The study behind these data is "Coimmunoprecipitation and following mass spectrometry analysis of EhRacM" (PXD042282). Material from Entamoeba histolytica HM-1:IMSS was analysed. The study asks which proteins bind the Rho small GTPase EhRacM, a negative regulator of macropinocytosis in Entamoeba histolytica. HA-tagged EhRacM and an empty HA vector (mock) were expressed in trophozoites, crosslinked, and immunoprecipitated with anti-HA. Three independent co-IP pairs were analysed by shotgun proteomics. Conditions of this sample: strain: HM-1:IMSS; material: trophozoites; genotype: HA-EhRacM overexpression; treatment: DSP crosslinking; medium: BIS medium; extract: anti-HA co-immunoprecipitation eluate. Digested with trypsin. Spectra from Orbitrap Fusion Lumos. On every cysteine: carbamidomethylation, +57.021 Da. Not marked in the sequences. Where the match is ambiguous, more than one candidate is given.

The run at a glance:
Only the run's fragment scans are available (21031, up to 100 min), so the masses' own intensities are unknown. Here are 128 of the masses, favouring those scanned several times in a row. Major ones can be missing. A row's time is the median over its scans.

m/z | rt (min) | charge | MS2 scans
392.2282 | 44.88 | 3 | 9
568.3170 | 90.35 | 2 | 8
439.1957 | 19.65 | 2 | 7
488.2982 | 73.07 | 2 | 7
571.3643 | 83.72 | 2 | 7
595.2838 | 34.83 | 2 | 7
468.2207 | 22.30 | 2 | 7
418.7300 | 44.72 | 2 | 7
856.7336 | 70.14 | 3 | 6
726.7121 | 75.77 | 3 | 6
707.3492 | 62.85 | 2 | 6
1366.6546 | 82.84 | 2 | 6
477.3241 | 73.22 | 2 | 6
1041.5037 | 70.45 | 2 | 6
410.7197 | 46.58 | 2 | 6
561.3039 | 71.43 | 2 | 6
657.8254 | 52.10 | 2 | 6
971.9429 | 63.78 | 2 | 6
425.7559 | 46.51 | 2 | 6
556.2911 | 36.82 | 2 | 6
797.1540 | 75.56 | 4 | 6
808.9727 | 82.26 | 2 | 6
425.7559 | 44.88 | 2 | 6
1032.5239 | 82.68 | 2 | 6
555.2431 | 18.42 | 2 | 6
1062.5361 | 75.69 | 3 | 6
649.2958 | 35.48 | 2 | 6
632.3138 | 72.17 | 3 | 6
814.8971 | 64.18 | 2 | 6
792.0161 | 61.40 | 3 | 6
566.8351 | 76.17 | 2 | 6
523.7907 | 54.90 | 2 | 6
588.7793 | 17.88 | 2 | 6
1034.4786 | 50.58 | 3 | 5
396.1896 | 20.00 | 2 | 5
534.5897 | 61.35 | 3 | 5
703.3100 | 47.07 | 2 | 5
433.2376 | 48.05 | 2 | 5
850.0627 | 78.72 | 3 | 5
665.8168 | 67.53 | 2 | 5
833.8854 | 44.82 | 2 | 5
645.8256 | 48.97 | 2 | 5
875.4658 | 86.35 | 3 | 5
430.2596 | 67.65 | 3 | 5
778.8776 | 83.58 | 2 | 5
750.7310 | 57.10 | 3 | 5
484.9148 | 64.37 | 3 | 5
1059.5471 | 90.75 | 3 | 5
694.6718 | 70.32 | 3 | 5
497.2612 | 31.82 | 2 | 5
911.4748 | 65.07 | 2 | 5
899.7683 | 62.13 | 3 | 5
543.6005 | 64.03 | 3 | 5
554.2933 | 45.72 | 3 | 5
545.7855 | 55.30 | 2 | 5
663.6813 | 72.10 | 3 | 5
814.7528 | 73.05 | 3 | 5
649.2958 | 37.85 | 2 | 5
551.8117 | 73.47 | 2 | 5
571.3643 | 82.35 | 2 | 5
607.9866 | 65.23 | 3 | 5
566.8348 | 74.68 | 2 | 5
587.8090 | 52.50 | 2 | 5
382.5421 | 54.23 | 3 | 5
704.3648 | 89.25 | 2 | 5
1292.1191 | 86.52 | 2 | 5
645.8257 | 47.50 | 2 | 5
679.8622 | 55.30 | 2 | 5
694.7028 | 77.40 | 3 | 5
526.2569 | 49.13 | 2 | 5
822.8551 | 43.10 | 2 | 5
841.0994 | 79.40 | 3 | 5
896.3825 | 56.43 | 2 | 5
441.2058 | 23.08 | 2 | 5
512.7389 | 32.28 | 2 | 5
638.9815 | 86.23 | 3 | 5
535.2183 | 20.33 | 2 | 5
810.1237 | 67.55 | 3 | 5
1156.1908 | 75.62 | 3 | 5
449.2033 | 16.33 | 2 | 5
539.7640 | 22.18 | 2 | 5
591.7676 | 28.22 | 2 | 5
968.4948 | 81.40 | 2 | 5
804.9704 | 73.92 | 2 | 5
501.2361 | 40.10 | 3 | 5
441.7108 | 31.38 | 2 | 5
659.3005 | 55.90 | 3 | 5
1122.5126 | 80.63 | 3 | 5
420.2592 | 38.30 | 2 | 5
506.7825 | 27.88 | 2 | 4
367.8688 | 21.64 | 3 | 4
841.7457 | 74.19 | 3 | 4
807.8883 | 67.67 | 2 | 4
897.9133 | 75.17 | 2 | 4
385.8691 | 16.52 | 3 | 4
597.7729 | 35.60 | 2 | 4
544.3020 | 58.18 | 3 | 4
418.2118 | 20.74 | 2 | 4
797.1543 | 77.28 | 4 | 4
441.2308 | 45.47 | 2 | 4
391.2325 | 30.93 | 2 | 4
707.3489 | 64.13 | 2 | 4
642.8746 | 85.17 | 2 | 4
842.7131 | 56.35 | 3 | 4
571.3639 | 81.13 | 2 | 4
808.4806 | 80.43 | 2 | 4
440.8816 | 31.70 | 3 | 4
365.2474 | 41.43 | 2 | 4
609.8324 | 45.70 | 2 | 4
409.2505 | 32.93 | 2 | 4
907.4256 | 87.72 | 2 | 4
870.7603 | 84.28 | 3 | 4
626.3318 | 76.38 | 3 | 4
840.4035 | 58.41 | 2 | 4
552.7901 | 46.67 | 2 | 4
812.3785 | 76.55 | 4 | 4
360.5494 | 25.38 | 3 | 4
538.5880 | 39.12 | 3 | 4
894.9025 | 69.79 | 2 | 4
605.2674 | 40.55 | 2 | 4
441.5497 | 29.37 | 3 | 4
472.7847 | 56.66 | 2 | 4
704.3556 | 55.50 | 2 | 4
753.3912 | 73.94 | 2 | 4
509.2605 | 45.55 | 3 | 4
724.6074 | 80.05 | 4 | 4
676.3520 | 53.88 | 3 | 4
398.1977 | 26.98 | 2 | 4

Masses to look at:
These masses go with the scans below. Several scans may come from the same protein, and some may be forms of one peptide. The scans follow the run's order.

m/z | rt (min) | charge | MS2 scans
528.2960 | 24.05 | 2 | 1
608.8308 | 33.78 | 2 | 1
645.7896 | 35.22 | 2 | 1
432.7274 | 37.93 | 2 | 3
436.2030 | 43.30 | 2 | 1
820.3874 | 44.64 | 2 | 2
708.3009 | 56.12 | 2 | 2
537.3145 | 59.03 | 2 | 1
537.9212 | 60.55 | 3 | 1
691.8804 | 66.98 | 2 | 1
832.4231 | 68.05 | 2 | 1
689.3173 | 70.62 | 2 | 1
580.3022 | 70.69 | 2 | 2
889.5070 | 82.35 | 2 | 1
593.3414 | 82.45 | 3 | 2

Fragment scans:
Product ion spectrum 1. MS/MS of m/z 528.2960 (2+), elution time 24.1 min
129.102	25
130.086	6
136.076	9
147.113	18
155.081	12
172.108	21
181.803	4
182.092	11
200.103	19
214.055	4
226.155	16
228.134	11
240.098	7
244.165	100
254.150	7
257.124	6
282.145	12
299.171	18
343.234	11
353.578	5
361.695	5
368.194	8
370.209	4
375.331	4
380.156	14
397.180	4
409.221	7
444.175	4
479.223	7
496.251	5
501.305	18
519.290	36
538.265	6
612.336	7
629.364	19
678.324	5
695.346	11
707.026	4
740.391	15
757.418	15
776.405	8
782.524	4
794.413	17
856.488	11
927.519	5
Peptide: QAVQQGTVPK (confident)
Source protein: WH2 domain-containing protein (EHI_016130, C4MAN6)
Peak annotations:
m/z 129.102: y1-H2O
m/z 130.086: y1-NH3
m/z 147.113: y1
m/z 172.108: a2
m/z 182.092: b2-H2O
m/z 200.103: b2
m/z 226.155: y2-H2O
m/z 228.134: int(VQ)
m/z 244.165: y2
m/z 257.124: int(QQ)
m/z 282.145: b3-NH3
m/z 299.171: b3
m/z 343.234: y3
m/z 370.209: y7-H2O++
m/z 409.221: b4-H2O
m/z 501.305: y5
m/z 519.290: precursor-H2O++
m/z 538.265: b5-NH3
m/z 612.336: y6-NH3
m/z 629.364: y6
m/z 695.346: b7-H2O
m/z 740.391: y7-NH3
m/z 757.418: y7
m/z 794.413: b8-H2O
m/z 856.488: y8
m/z 927.519: y9

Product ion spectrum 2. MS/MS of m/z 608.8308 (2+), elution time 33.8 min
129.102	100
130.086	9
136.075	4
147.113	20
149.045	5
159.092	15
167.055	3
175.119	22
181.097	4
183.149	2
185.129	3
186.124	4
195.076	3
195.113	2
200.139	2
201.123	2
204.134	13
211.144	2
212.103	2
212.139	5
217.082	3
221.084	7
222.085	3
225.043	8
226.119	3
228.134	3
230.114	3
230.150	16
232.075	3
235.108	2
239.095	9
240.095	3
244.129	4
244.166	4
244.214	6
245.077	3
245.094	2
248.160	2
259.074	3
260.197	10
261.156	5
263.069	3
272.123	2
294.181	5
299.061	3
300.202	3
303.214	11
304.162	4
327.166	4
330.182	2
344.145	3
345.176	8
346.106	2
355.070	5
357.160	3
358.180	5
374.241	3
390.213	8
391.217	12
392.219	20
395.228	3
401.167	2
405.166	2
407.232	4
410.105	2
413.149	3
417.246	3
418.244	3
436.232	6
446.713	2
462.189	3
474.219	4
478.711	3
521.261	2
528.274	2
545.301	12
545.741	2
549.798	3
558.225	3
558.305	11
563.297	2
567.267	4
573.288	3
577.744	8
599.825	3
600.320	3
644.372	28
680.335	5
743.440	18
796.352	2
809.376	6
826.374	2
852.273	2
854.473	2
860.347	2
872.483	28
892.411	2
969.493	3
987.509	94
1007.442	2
Peptide: TKDEVVQIER (confident)
Source protein: WH2 domain-containing protein (EHI_016130, C4MAN6)
Peak annotations:
m/z 175.119: y1
m/z 212.139: b2-H2O
m/z 230.150: b2
m/z 304.162: y2
m/z 327.166: b3-H2O
m/z 344.145: int(DEV)
m/z 345.176: b3
m/z 417.246: y3
m/z 474.219: b4
m/z 528.274: y4-NH3
m/z 545.301: y4
m/z 549.798: y9-NH3++
m/z 558.305: y9++
m/z 573.288: b5
m/z 599.825: precursor-H2O++
m/z 600.320: precursor-NH3++
m/z 644.372: y5
m/z 743.440: y6
m/z 854.473: y7-H2O
m/z 872.483: y7
m/z 969.493: y8-H2O
m/z 987.509: y8

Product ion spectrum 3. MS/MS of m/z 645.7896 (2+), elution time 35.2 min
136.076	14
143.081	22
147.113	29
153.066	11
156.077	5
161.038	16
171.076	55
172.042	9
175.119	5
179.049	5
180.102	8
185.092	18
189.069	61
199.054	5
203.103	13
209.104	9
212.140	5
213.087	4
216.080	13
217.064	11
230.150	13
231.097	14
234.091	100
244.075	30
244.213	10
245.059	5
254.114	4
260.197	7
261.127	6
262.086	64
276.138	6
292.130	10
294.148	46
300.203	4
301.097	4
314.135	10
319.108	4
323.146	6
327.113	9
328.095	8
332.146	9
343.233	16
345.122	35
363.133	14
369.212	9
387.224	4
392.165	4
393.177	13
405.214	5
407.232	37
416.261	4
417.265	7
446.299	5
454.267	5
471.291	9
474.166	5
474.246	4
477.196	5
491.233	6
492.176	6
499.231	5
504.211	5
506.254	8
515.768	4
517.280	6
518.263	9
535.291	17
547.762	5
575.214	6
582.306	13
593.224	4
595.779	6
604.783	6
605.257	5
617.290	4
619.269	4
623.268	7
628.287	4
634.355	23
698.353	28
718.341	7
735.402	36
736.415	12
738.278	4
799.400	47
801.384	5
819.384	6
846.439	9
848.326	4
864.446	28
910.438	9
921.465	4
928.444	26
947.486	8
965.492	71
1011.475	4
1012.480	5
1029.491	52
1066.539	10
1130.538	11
Peptide: CTTETYQLM[Oxidation]K (confident)
Source protein: WH2 domain-containing protein (EHI_016130, C4MAN6)
Peak annotations:
m/z 136.076: imm. Y
m/z 147.113: y1
m/z 185.092: int(TT-H2O)
m/z 203.103: int(TT)
m/z 213.087: int(TE-H2O)
m/z 230.150: y2-CH4SO
m/z 231.097: int(TE)
m/z 234.091: a2
m/z 244.075: b2-H2O
m/z 261.127: int(LM[Oxidation])
m/z 262.086: b2
m/z 276.138: y2-H2O
m/z 292.130: int(YQ)
m/z 294.148: y2
m/z 314.135: int(TTE-H2O)
m/z 332.146: int(TTE)
m/z 343.233: y3-CH4SO
m/z 345.122: b3-H2O
m/z 363.133: b3
m/z 393.177: int(TYQ)
m/z 405.214: int(YQL)
m/z 407.232: y3
m/z 471.291: y4-CH4SO
m/z 474.166: b4-H2O
m/z 492.176: b4
m/z 517.280: y4-H2O
m/z 518.263: y4-NH3
m/z 535.291: y4
m/z 575.214: b5-H2O
m/z 593.224: b5
m/z 634.355: y5-CH4SO
m/z 698.353: y5
m/z 735.402: y6-CH4SO
m/z 738.278: b6-H2O
m/z 799.400: y6
m/z 864.446: y7-CH4SO
m/z 910.438: y7-H2O
m/z 928.444: y7
m/z 965.492: y8-CH4SO
m/z 1011.475: y8-H2O
m/z 1029.491: y8
m/z 1066.539: y9-CH4SO
m/z 1130.538: y9

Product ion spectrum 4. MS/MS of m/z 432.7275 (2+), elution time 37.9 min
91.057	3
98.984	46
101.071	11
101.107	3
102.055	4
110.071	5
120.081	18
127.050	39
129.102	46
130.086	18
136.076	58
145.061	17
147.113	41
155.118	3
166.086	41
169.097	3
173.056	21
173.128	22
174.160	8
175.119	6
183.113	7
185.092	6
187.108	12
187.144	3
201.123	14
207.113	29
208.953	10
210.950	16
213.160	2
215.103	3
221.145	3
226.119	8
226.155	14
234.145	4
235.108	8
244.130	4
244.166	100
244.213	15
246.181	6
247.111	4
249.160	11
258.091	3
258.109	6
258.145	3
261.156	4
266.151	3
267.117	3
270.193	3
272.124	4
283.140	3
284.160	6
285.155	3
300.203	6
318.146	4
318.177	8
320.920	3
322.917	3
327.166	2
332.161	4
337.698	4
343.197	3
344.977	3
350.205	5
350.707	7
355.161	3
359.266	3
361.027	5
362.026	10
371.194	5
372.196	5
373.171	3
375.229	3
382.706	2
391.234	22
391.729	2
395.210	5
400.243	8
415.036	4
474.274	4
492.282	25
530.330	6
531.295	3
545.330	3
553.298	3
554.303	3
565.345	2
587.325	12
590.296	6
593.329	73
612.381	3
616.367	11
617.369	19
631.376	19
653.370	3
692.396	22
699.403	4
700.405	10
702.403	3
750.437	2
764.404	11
Peptide: GDVTTFPK (confident)
Source protein: WH2 domain-containing protein (EHI_016130, C4MAN6)
Peak annotations:
m/z 101.107: imm. K
m/z 120.081: imm. F
m/z 129.102: y1-H2O
m/z 130.086: y1-NH3
m/z 145.061: a2
m/z 147.113: y1
m/z 173.056: b2
m/z 226.155: y2-H2O
m/z 244.130: a3
m/z 244.166: y2
m/z 272.124: b3
m/z 337.698: y6-H2O++
m/z 355.161: b4-H2O
m/z 373.171: b4
m/z 391.234: y3
m/z 395.210: y7-H2O++
m/z 474.274: y4-H2O
m/z 492.282: y4
m/z 593.329: y5
m/z 692.396: y6
Further peaks fit a co-eluting peptide: VM[Oxidation]AADLVK/2 at m/z 431.74, with y2 246.181, b2 247.111, b3 318.146, y3 359.266, y5 545.330, y6 616.367

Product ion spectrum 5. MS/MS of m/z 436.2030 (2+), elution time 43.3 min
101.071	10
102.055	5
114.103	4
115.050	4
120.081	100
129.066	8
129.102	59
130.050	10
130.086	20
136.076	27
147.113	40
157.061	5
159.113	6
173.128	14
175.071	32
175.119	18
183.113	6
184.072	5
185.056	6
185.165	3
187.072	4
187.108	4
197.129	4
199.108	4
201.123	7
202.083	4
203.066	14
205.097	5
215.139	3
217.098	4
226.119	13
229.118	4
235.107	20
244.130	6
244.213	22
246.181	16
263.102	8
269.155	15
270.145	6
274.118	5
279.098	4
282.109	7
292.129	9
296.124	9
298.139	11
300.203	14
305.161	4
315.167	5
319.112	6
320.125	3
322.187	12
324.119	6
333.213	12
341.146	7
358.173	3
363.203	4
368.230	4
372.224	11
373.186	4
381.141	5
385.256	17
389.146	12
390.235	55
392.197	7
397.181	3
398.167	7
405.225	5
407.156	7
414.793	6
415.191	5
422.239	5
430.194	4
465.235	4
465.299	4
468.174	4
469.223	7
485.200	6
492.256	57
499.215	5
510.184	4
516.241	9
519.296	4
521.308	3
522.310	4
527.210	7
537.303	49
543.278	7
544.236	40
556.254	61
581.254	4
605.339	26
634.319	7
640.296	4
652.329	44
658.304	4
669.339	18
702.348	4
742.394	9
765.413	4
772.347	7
Peptide: DSLSM[Oxidation]FR (confident)
Source protein: WH2 domain-containing protein (EHI_016130, C4MAN6)
Peak annotations:
m/z 120.081: imm. F
m/z 175.071: a2
m/z 175.119: y1
m/z 185.056: b2-H2O
m/z 203.066: b2
m/z 298.139: b3-H2O
m/z 305.161: y2-NH3
m/z 322.187: y2
m/z 405.225: y3-CH4SO
m/z 469.223: y3
m/z 492.256: y4-CH4SO
m/z 556.254: y4
m/z 605.339: y5-CH4SO
m/z 669.339: y5
Further peaks fit a co-eluting peptide: NDKGEIDFGSVK/3 at m/z 436.89, with y1 147.113, y2 246.181, y3 333.213, b3 358.173, y4 390.235, b4 415.191, y5 537.303, b5 544.236, y6 652.329, y7 765.413, b7 772.347

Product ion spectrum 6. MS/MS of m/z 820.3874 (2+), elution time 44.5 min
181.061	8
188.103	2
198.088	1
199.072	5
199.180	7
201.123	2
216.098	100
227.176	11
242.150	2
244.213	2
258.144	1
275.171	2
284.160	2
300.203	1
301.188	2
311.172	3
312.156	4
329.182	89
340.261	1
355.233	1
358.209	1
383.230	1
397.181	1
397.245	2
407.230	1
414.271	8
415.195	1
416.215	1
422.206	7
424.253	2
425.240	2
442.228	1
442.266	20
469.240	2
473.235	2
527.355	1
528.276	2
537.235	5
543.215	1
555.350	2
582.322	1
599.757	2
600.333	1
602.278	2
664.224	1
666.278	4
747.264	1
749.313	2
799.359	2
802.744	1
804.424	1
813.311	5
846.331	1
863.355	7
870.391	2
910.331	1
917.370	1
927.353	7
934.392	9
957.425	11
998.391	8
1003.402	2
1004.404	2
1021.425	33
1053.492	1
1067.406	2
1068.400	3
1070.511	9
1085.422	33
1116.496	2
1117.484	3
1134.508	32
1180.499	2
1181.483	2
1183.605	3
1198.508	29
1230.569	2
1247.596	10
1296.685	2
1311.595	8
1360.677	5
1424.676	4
Peptide: SQLIISANM[Oxidation]EDM[Oxidation]QK (confident)
Source protein: WH2 domain-containing protein (EHI_016130, C4MAN6)
Peak annotations:
m/z 188.103: a2
m/z 198.088: b2-H2O
m/z 199.072: b2-NH3
m/z 199.180: int(LI-CO)
m/z 201.123: int(IS)
m/z 216.098: b2
m/z 227.176: int(LI)
m/z 242.150: int(QL)
m/z 258.144: y2-NH3
m/z 275.171: y2
m/z 301.188: a3
m/z 311.172: b3-H2O
m/z 312.156: b3-NH3
m/z 329.182: b3
m/z 340.261: int(LII)
m/z 355.233: int(QLI)
m/z 358.209: y3-CH4SO
m/z 414.271: a4
m/z 422.206: y3
m/z 424.253: b4-H2O
m/z 425.240: b4-NH3
m/z 442.266: b4
m/z 473.235: y4-CH4SO
m/z 527.355: a5
m/z 537.235: y4
m/z 543.215: y9++
m/z 555.350: b5
m/z 599.757: y10++
m/z 602.278: y5-CH4SO
m/z 666.278: y5
m/z 749.313: y6-CH4SO
m/z 813.311: y6
m/z 863.355: y7-CH4SO
m/z 910.331: y7-NH3
m/z 927.353: y7
m/z 934.392: y8-CH4SO
m/z 998.391: y8
m/z 1021.425: y9-CH4SO
m/z 1067.406: y9-H2O
m/z 1068.400: y9-NH3
m/z 1085.422: y9
m/z 1134.508: y10-CH4SO
m/z 1180.499: y10-H2O
m/z 1181.483: y10-NH3
m/z 1198.508: y10
m/z 1247.596: y11-CH4SO
m/z 1311.595: y11
m/z 1360.677: y12-CH4SO
m/z 1424.676: y12

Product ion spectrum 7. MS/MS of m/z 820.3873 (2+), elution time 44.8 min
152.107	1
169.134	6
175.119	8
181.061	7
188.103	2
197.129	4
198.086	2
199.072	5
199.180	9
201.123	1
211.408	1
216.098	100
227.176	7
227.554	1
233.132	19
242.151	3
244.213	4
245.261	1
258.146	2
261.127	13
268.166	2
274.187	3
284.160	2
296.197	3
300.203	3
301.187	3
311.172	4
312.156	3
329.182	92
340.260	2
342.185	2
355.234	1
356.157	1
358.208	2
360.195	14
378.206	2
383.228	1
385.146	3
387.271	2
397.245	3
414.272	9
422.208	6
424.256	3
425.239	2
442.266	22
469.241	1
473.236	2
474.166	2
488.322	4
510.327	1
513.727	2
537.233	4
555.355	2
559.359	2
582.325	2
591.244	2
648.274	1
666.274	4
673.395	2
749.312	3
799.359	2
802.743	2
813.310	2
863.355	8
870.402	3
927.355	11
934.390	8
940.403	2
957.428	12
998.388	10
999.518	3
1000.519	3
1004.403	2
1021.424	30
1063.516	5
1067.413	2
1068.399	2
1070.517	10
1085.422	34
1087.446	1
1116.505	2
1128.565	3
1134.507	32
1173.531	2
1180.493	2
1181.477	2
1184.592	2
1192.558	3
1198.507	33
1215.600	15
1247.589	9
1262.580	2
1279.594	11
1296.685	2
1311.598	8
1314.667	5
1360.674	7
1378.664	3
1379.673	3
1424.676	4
Same precursor as scan 6 and at about the same time. Shared peaks include that scan's y5, y6, y7, y8, y9, y10, y11 and y12.
Peptide: SQLIISANM[Oxidation]EDM[Oxidation]QK (confident)
Source protein: WH2 domain-containing protein (EHI_016130, C4MAN6)
Peak annotations:
m/z 188.103: a2
m/z 198.086: b2-H2O
m/z 199.072: b2-NH3
m/z 199.180: int(LI-CO)
m/z 201.123: int(IS)
m/z 216.098: b2
m/z 227.176: int(LI)
m/z 242.151: int(QL)
m/z 258.146: y2-NH3
m/z 301.187: a3
m/z 311.172: b3-H2O
m/z 312.156: b3-NH3
m/z 329.182: b3
m/z 340.260: int(LII)
m/z 355.234: int(QLI)
m/z 358.208: y3-CH4SO
m/z 414.272: a4
m/z 422.208: y3
m/z 424.256: b4-H2O
m/z 425.239: b4-NH3
m/z 442.266: b4
m/z 473.236: y4-CH4SO
m/z 537.233: y4
m/z 555.355: b5
m/z 591.244: y10-NH3++
m/z 666.274: y5
m/z 749.312: y6-CH4SO
m/z 813.310: y6
m/z 863.355: y7-CH4SO
m/z 927.355: y7
m/z 934.390: y8-CH4SO
m/z 998.388: y8
m/z 1021.424: y9-CH4SO
m/z 1067.413: y9-H2O
m/z 1068.399: y9-NH3
m/z 1085.422: y9
m/z 1134.507: y10-CH4SO
m/z 1180.493: y10-H2O
m/z 1181.477: y10-NH3
m/z 1198.507: y10
m/z 1247.589: y11-CH4SO
m/z 1311.598: y11
m/z 1360.674: y12-CH4SO
m/z 1424.676: y12
Further peaks fit a co-eluting peptide: M[Oxidation]LVSENEM[Oxidation]NATIVR/2 at m/z 819.90, with y1 175.119, b2 261.127, y2 274.187, b3 360.195, y3 387.271, y4 488.322, y5 559.359, y6 673.395, y9 1063.516, y10 1192.558, y11 1279.594, y12 1378.664

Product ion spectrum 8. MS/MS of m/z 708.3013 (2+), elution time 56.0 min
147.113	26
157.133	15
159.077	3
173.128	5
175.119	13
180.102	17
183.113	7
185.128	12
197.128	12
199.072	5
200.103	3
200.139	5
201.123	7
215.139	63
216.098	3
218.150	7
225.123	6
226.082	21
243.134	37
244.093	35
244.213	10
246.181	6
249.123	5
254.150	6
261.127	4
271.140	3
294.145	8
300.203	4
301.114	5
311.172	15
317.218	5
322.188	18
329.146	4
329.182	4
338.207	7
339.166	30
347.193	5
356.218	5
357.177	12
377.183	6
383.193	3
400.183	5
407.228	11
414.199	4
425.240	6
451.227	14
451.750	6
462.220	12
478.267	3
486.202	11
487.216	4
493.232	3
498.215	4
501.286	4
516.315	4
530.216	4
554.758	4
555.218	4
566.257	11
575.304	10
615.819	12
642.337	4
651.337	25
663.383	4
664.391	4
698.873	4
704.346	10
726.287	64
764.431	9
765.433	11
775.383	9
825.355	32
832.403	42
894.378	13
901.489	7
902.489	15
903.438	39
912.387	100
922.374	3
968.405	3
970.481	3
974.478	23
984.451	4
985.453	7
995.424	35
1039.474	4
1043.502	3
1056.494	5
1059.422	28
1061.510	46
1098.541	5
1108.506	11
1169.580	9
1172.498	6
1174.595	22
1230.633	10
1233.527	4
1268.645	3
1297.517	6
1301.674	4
Peptide: ENLM[Oxidation]SVCDEFR (confident)
Source protein: WH2 domain-containing protein (EHI_016130, C4MAN6)
Peak annotations:
m/z 175.119: y1
m/z 216.098: a2
m/z 226.082: b2-H2O
m/z 244.093: b2
m/z 322.188: y2
m/z 329.182: a3
m/z 339.166: b3-H2O
m/z 357.177: b3
m/z 451.227: y3
m/z 486.202: b4-H2O
m/z 498.215: y8-CH4SO++
m/z 530.216: y8++
m/z 566.257: y4
m/z 726.287: y5
m/z 825.355: y6
m/z 894.378: y7-H2O
m/z 912.387: y7
m/z 995.424: y8-CH4SO
m/z 1059.422: y8
m/z 1108.506: y9-CH4SO
m/z 1172.498: y9

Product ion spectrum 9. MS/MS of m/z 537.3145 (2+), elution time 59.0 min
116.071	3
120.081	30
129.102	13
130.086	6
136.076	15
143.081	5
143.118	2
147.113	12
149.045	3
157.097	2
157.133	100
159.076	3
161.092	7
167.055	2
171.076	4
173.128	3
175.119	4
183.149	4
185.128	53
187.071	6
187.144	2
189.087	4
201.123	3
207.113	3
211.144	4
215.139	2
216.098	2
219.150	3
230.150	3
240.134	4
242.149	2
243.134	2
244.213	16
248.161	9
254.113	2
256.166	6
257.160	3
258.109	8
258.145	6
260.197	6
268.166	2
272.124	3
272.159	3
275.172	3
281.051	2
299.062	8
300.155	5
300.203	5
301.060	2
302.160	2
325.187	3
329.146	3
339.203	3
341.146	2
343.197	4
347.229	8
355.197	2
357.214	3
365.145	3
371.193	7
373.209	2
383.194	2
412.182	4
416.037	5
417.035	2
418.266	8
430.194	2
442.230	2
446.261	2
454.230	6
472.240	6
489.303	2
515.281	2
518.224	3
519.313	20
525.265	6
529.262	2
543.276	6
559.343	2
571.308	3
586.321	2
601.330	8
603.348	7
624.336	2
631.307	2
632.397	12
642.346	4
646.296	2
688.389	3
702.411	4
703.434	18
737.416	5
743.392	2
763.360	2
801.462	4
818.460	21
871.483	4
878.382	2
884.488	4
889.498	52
Peptide: ALADAITAVTK (confident)
Source protein: WH2 domain-containing protein (EHI_016130, C4MAN6)
Peak annotations:
m/z 129.102: y1-H2O
m/z 130.086: y1-NH3
m/z 147.113: y1
m/z 157.133: a2
m/z 159.076: int(AD-CO)
m/z 173.128: int(VT-CO)
m/z 185.128: b2
m/z 187.071: int(AD)
m/z 187.144: int(IT-CO)
m/z 201.123: int(VT)
m/z 215.139: int(IT)
m/z 230.150: y2-H2O
m/z 248.161: y2
m/z 256.166: b3
m/z 258.109: int(ADA)
m/z 272.159: int(TAV)
m/z 300.155: int(LAD)
m/z 343.197: a4
m/z 347.229: y3
m/z 357.214: int(AITA)
m/z 371.193: b4
m/z 373.209: int(TAVT)
m/z 418.266: y4
m/z 442.230: b5
m/z 519.313: y5
m/z 632.397: y6
m/z 703.434: y7
m/z 818.460: y8
m/z 871.483: y9-H2O
m/z 889.498: y9
Further peaks fit a co-eluting peptide: EKYDINFVNTIQK/3 at m/z 537.95, with b2 258.145, y2 275.172, y4 489.303, y5 603.348, y6 702.411, b6 763.360

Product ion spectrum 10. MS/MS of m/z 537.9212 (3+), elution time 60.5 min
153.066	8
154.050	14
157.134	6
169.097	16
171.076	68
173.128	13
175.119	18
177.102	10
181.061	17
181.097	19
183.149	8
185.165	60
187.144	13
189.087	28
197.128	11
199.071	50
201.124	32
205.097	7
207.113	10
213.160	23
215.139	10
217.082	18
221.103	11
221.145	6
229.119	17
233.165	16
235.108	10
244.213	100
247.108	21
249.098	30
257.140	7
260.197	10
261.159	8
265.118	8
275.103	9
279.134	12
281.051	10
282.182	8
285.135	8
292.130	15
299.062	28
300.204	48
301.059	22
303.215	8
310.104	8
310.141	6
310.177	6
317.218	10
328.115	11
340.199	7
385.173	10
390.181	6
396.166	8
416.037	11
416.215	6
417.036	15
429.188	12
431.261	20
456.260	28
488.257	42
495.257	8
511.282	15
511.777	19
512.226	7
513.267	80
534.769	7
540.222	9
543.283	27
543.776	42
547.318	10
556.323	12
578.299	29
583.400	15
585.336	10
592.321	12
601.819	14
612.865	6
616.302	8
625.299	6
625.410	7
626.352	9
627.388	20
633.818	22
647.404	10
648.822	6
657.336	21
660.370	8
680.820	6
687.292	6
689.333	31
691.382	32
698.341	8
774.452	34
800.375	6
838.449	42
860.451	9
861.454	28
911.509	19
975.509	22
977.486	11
Peptide: ESEYQHFLM[Oxidation]NGLK (confident)
Source protein: WH2 domain-containing protein (EHI_016130, C4MAN6)
Peak annotations:
m/z 189.087: a2
m/z 199.071: b2-H2O
m/z 217.082: b2
m/z 260.197: y2
m/z 317.218: y3
m/z 328.115: b3-H2O
m/z 429.188: int(YQH)
m/z 431.261: y4
m/z 456.260: y8-CH4SO++
m/z 488.257: y8++
m/z 543.776: y9-NH3++
m/z 578.299: y5
m/z 601.819: y10-CH4SO++
m/z 625.299: y10-NH3++
m/z 633.818: y10++
m/z 689.333: y11-H2O++
m/z 691.382: y6
m/z 698.341: y11++
m/z 774.452: y7-CH4SO
m/z 838.449: y7
m/z 911.509: y8-CH4SO
m/z 975.509: y8
Further peaks fit a co-eluting peptide: VLSFIPPDGK/2 at m/z 536.81, with b2 213.160, y4 416.215, y5 513.267, y6 626.352, y8 860.451

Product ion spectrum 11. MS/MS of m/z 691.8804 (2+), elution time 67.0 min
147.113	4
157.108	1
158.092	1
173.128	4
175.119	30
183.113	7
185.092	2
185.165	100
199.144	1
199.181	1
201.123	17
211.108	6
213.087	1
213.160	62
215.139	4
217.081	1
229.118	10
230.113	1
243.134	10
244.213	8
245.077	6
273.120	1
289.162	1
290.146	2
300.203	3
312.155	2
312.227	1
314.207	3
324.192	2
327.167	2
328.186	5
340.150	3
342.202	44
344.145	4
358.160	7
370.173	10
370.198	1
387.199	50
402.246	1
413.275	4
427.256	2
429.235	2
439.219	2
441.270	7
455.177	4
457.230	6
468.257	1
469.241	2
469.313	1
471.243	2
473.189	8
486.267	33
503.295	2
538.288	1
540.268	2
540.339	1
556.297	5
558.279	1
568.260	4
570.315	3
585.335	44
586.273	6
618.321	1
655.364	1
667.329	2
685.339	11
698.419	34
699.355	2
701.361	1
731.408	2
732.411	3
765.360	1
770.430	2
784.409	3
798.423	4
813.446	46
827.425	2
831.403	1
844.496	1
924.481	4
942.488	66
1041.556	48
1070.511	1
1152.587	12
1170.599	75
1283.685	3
Peptide: VIEVEDIVVPDR (confident)
Source protein: WH2 domain-containing protein (EHI_016130, C4MAN6)
Peak annotations:
m/z 157.108: y1-H2O
m/z 158.092: y1-NH3
m/z 175.119: y1
m/z 185.092: int(PD-CO)
m/z 185.165: a2
m/z 199.144: int(VV)
m/z 201.123: int(EV-CO)
m/z 211.108: int(EV-H2O)
m/z 213.087: int(PD)
m/z 213.160: b2
m/z 215.139: int(IE-CO)
m/z 217.081: int(ED-CO)
m/z 229.118: int(EV)
m/z 243.134: int(IE)
m/z 245.077: int(ED)
m/z 273.120: y2-NH3
m/z 290.146: y2
m/z 312.155: int(VPD)
m/z 312.227: int(IVV)
m/z 314.207: a3
m/z 324.192: b3-H2O
m/z 328.186: int(DIV)
m/z 340.150: int(EVE-H2O)
m/z 342.202: b3
m/z 344.145: int(VED)
m/z 358.160: int(EVE)
m/z 370.173: y3-NH3
m/z 387.199: y3
m/z 413.275: a4
m/z 427.256: int(DIVV)
m/z 441.270: b4
m/z 457.230: int(VEDI)
m/z 468.257: y4-H2O
m/z 469.241: y4-NH3
m/z 471.243: int(IEVE)
m/z 473.189: int(EVED)
m/z 486.267: y4
m/z 570.315: b5
m/z 585.335: y5
m/z 667.329: b6-H2O
m/z 685.339: b6
m/z 698.419: y6
m/z 770.430: a7
m/z 798.423: b7
m/z 813.446: y7
m/z 924.481: y8-H2O
m/z 942.488: y8
m/z 1041.556: y9
m/z 1152.587: y10-H2O
m/z 1170.599: y10
m/z 1283.685: y11
Further peaks fit a co-eluting peptide: KGVAIDFITTEEM[Oxidation]DTINR/3 at m/z 690.35, with y2 289.162, y3 402.246, b5 469.313, y4 503.295, y5 618.321, b7 731.408, y6 765.360, b8 844.496

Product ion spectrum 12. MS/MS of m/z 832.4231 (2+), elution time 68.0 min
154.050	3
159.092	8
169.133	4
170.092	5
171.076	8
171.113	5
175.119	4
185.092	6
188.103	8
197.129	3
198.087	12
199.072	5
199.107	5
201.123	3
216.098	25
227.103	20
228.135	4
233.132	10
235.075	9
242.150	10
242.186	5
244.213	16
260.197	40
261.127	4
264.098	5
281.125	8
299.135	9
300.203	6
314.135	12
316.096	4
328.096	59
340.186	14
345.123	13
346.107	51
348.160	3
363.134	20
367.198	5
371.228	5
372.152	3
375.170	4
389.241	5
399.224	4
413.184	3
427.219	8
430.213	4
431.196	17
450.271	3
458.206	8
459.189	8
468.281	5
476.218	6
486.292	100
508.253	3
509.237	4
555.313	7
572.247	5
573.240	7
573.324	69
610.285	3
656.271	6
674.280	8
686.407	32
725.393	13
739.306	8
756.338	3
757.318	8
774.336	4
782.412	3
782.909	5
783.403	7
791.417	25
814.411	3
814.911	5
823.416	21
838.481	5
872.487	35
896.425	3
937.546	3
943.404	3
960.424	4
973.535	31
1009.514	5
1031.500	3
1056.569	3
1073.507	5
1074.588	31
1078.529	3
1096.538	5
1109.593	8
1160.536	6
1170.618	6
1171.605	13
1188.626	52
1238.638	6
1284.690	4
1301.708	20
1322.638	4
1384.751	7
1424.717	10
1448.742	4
Peptide: QSM[Oxidation]INTTWLSPELK (confident)
Source protein: WH2 domain-containing protein (EHI_016130, C4MAN6)
Peak annotations:
m/z 159.092: imm. W
m/z 185.092: int(SP)
m/z 188.103: a2
m/z 198.087: b2-H2O
m/z 199.072: b2-NH3
m/z 199.107: int(PE-CO)
m/z 201.123: int(LS)
m/z 216.098: b2
m/z 227.103: int(PE)
m/z 228.135: int(IN)
m/z 233.132: int(M[Oxidation]I-CO)
m/z 235.075: int(SM[Oxidation])
m/z 242.186: y2-H2O
m/z 260.197: y2
m/z 261.127: int(M[Oxidation]I)
m/z 299.135: b3-CH4SO
m/z 314.135: int(SPE)
m/z 340.186: int(PEL)
m/z 345.123: b3-H2O
m/z 346.107: b3-NH3
m/z 348.160: int(SM[Oxidation]I)
m/z 363.134: b3
m/z 371.228: y3-H2O
m/z 375.170: int(M[Oxidation]IN)
m/z 389.241: y3
m/z 427.219: int(LSPE)
m/z 458.206: b4-H2O
m/z 459.189: b4-NH3
m/z 468.281: y4-H2O
m/z 476.218: b4
m/z 486.292: y4
m/z 555.313: y5-H2O
m/z 572.247: b5-H2O
m/z 573.240: b5-NH3
m/z 573.324: y5
m/z 674.280: b6-NH3
m/z 686.407: y6
m/z 823.416: precursor-H2O++
m/z 872.487: y7
m/z 960.424: b8-H2O
m/z 973.535: y8
m/z 1056.569: y9-H2O
m/z 1073.507: b9-H2O
m/z 1074.588: y9
m/z 1160.536: b10-H2O
m/z 1170.618: y10-H2O
m/z 1171.605: y10-NH3
m/z 1188.626: y10
m/z 1284.690: y11-NH3
m/z 1301.708: y11
m/z 1384.751: y12-CH4SO
m/z 1448.742: y12

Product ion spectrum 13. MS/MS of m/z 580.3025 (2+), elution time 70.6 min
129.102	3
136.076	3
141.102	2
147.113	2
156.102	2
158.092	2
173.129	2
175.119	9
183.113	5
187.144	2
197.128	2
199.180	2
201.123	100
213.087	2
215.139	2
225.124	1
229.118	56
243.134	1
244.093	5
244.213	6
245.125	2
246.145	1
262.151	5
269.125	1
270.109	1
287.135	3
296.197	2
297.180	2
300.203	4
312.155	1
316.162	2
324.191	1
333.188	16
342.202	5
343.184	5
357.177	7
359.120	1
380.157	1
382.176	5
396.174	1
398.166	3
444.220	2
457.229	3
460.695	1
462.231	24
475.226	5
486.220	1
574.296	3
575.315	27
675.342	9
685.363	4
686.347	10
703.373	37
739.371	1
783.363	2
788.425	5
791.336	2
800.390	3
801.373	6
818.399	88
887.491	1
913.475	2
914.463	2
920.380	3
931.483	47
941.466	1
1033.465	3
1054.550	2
Peptide: DLLDQLEASR (confident)
Source protein: WH2 domain-containing protein (EHI_016130, C4MAN6)
Peak annotations:
m/z 158.092: y1-NH3
m/z 175.119: y1
m/z 201.123: a2
m/z 215.139: int(LE-CO)
m/z 225.124: int(LE-H2O)
m/z 229.118: b2
m/z 243.134: int(LE)
m/z 244.093: int(DQ)
m/z 245.125: y2-NH3
m/z 262.151: y2
m/z 316.162: y3-NH3
m/z 324.191: b3-H2O
m/z 333.188: y3
m/z 342.202: b3
m/z 343.184: y6-H2O++
m/z 357.177: int(LDQ)
m/z 444.220: y4-H2O
m/z 457.229: b4
m/z 462.231: y4
m/z 486.220: int(DQLE)
m/z 575.315: y5
m/z 685.363: y6-H2O
m/z 686.347: y6-NH3
m/z 703.373: y6
m/z 800.390: y7-H2O
m/z 801.373: y7-NH3
m/z 818.399: y7
m/z 913.475: y8-H2O
m/z 914.463: y8-NH3
m/z 931.483: y8

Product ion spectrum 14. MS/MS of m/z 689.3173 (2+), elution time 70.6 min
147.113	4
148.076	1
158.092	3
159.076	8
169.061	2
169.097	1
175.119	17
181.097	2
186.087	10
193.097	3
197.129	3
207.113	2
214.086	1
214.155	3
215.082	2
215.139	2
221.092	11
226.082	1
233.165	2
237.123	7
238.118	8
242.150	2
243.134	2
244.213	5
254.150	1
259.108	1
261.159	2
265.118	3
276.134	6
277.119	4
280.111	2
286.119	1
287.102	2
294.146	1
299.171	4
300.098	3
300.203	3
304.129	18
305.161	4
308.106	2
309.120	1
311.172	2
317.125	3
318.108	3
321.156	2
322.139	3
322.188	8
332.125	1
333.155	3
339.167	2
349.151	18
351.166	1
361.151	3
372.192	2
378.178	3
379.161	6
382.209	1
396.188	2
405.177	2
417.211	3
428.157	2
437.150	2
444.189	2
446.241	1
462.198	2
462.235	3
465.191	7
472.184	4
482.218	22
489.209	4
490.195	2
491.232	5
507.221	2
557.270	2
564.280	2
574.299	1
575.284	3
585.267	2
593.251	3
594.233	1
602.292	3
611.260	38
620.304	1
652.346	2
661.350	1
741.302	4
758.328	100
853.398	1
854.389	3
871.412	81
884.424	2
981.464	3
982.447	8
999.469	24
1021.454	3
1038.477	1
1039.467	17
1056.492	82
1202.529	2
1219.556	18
Peptide: GTYGQLFECFR (confident)
Source protein: WH2 domain-containing protein (EHI_016130, C4MAN6)
Peak annotations:
m/z 158.092: y1-NH3
m/z 159.076: b2
m/z 175.119: y1
m/z 186.087: int(GQ)
m/z 193.097: int(YG-CO)
m/z 214.155: int(QL-CO)
m/z 221.092: int(YG)
m/z 233.165: int(LF-CO)
m/z 237.123: int(TY-CO)
m/z 242.150: int(QL)
m/z 259.108: int(FE-H2O)
m/z 261.159: int(LF)
m/z 265.118: int(TY)
m/z 277.119: int(FE)
m/z 280.111: int(CF-CO)
m/z 294.146: a3
m/z 299.171: int(GQL)
m/z 304.129: b3-H2O
m/z 305.161: y2-NH3
m/z 308.106: int(CF)
m/z 322.139: b3
m/z 322.188: y2
m/z 349.151: int(YGQ)
m/z 351.166: a4
m/z 361.151: b4-H2O
m/z 379.161: b4
m/z 437.150: int(FEC)
m/z 446.241: int(GQLF)
m/z 462.235: int(YGQL)
m/z 465.191: y3-NH3
m/z 482.218: y3
m/z 489.209: b5-H2O
m/z 490.195: b5-NH3
m/z 491.232: y7-H2O++
m/z 507.221: b5
m/z 593.251: y4-H2O
m/z 594.233: y4-NH3
m/z 602.292: b6-H2O
m/z 611.260: y4
m/z 620.304: b6
m/z 741.302: y5-NH3
m/z 758.328: y5
m/z 853.398: y6-H2O
m/z 854.389: y6-NH3
m/z 871.412: y6
m/z 981.464: y7-H2O
m/z 982.447: y7-NH3
m/z 999.469: y7
m/z 1038.477: y8-H2O
m/z 1039.467: y8-NH3
m/z 1056.492: y8
m/z 1202.529: y9-NH3
m/z 1219.556: y9

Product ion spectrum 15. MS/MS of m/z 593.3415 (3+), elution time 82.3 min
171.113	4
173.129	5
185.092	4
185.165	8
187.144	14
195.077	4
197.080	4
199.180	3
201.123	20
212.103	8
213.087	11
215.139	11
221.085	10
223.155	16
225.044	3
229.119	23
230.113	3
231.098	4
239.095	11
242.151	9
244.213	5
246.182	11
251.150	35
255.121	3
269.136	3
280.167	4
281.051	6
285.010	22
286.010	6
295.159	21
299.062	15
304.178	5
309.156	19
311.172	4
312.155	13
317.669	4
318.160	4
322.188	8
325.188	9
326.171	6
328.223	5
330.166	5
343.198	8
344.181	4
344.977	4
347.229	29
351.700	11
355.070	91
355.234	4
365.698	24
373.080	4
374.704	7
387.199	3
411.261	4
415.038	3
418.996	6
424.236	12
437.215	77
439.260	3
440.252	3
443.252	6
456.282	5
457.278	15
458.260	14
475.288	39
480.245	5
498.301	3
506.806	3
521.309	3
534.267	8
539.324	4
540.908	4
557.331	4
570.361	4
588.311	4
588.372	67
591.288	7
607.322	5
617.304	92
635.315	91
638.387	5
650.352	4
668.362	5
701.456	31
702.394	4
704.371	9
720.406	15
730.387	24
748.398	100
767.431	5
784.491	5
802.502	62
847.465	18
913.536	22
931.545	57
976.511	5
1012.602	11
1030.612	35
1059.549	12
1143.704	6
Peptide: HLADPTIVETLIQTVK (confident)
Source protein: WH2 domain-containing protein (EHI_016130, C4MAN6)
Peak annotations:
m/z 173.129: int(TV-CO)
m/z 185.092: int(DP-CO)
m/z 187.144: int(TI-CO)
m/z 201.123: int(TV)
m/z 212.103: int(QT-H2O)
m/z 213.087: int(DP)
m/z 215.139: int(TI)
m/z 223.155: a2
m/z 229.119: int(VE)
m/z 230.113: int(QT)
m/z 231.098: int(ET)
m/z 242.151: int(IQ)
m/z 246.182: y2
m/z 251.150: b2
m/z 304.178: b3-H2O
m/z 309.156: b6-H2O++
m/z 312.155: int(VET-H2O)
m/z 318.160: b6++
m/z 322.188: b3
m/z 325.188: int(IQT-H2O)
m/z 326.171: int(ETL-H2O)
m/z 328.223: int(TLI)
m/z 330.166: int(VET)
m/z 343.198: int(IQT)
m/z 344.181: int(ETL)
m/z 347.229: y3
m/z 355.234: int(LIQ)
m/z 365.698: b7-H2O++
m/z 374.704: b7++
m/z 411.261: int(PTIV)
m/z 424.236: b8++
m/z 437.215: b4
m/z 443.252: int(TIVE)
m/z 456.282: int(TLIQ)
m/z 457.278: y4-H2O
m/z 458.260: y4-NH3
m/z 475.288: y4
m/z 506.806: y9-H2O++
m/z 534.267: b5
m/z 570.361: y5-H2O
m/z 588.372: y5
m/z 607.322: a6
m/z 617.304: b6-H2O
m/z 635.315: b6
m/z 701.456: y6
m/z 720.406: y13-NH3++
m/z 730.387: b7-H2O
m/z 748.398: b7
m/z 784.491: y7-H2O
m/z 802.502: y7
m/z 847.465: b8
m/z 913.536: y8-H2O
m/z 931.545: y8
m/z 976.511: b9
m/z 1012.602: y9-H2O
m/z 1030.612: y9
m/z 1059.549: b10-H2O
m/z 1143.704: y10

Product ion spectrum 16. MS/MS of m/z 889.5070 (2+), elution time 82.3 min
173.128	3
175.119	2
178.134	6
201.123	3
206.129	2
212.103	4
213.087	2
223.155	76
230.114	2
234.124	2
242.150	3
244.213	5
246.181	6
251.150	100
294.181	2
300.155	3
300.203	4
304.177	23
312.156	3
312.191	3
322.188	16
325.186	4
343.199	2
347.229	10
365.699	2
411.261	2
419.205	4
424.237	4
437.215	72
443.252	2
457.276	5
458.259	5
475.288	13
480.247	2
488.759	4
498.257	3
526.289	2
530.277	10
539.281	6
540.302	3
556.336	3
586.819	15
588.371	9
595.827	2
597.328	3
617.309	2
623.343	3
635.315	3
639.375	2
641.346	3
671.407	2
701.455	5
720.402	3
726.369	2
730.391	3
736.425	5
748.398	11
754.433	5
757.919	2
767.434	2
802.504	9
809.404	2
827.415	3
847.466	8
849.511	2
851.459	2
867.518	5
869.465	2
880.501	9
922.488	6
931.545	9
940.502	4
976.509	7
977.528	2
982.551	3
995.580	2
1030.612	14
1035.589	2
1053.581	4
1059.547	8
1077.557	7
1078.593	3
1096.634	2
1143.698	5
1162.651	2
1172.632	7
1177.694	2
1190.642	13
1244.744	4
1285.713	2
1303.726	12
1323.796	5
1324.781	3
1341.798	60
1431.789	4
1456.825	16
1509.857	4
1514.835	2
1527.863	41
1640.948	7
Same neutral mass as scan 15, at another charge and at about the same time. Shared peaks include scan 15's y3, y4, y5, y6, y7, y8, y9 and y10.
Peptide: HLADPTIVETLIQTVK (confident)
Source protein: WH2 domain-containing protein (EHI_016130, C4MAN6)
Peak annotations:
m/z 173.128: int(TV-CO)
m/z 201.123: int(TV)
m/z 212.103: int(QT-H2O)
m/z 213.087: int(DP)
m/z 223.155: a2
m/z 230.114: int(QT)
m/z 242.150: int(IQ)
m/z 246.181: y2
m/z 251.150: b2
m/z 294.181: int(PTI-H2O)
m/z 300.155: int(LAD)
m/z 304.177: b3-H2O
m/z 312.191: int(PTI)
m/z 322.188: b3
m/z 325.186: int(IQT-H2O)
m/z 343.199: int(IQT)
m/z 347.229: y3
m/z 411.261: int(PTIV)
m/z 419.205: b4-H2O
m/z 424.237: b8++
m/z 437.215: b4
m/z 443.252: int(TIVE)
m/z 457.276: y4-H2O
m/z 458.259: y4-NH3
m/z 475.288: y4
m/z 488.759: b9++
m/z 530.277: b10-H2O++
m/z 539.281: b10++
m/z 540.302: int(PTIVE)
m/z 586.819: b11-H2O++
m/z 588.371: y5
m/z 595.827: b11++
m/z 617.309: b6-H2O
m/z 635.315: b6
m/z 641.346: int(PTIVET)
m/z 671.407: y12++
m/z 701.455: y6
m/z 720.402: y13-NH3++
m/z 730.391: b7-H2O
m/z 748.398: b7
m/z 757.919: b14-H2O++
m/z 802.504: y7
m/z 847.466: b8
m/z 880.501: precursor-H2O++
m/z 931.545: y8
m/z 976.509: b9
m/z 1030.612: y9
m/z 1059.547: b10-H2O
m/z 1077.557: b10
m/z 1143.698: y10
m/z 1162.651: a11
m/z 1172.632: b11-H2O
m/z 1190.642: b11
m/z 1244.744: y11
m/z 1285.713: b12-H2O
m/z 1303.726: b12
m/z 1323.796: y12-H2O
m/z 1324.781: y12-NH3
m/z 1341.798: y12
m/z 1431.789: b13
m/z 1456.825: y13
m/z 1509.857: y14-H2O
m/z 1527.863: y14
m/z 1640.948: y15

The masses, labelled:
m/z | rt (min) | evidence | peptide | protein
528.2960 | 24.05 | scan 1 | QAVQQGTVPK | WH2 domain-containing protein (C4MAN6)
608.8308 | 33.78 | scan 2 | TKDEVVQIER | WH2 domain-containing protein (C4MAN6)
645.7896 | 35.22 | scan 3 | CTTETYQLM[Oxidation]K | WH2 domain-containing protein (C4MAN6)
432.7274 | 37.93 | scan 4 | GDVTTFPK | WH2 domain-containing protein (C4MAN6)
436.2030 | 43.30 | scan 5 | DSLSM[Oxidation]FR | WH2 domain-containing protein (C4MAN6)
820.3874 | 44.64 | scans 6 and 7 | SQLIISANM[Oxidation]EDM[Oxidation]QK | WH2 domain-containing protein (C4MAN6)
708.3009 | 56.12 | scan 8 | ENLM[Oxidation]SVCDEFR | WH2 domain-containing protein (C4MAN6)
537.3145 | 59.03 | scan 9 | ALADAITAVTK | WH2 domain-containing protein (C4MAN6)
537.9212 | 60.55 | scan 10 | ESEYQHFLM[Oxidation]NGLK | WH2 domain-containing protein (C4MAN6)
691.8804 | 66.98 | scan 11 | VIEVEDIVVPDR | WH2 domain-containing protein (C4MAN6)
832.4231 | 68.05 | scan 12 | QSM[Oxidation]INTTWLSPELK | WH2 domain-containing protein (C4MAN6)
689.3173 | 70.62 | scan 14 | GTYGQLFECFR | WH2 domain-containing protein (C4MAN6)
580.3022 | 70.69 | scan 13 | DLLDQLEASR | WH2 domain-containing protein (C4MAN6)
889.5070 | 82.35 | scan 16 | HLADPTIVETLIQTVK | WH2 domain-containing protein (C4MAN6)
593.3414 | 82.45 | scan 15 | HLADPTIVETLIQTVK | WH2 domain-containing protein (C4MAN6)

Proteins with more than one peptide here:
- Scans 1, 2, 3, 4, 5, 6, 7, 8, 9, 10, 11, 12, 13, 14, 15 and 16: 14 peptides of WH2 domain-containing protein (EHI_016130, C4MAN6). These scans cover residues 10-29, 98-108, 116-123, 166-176, 178-208, 221-234, 255-268, 280-315 and 325-336 of its 510 residues.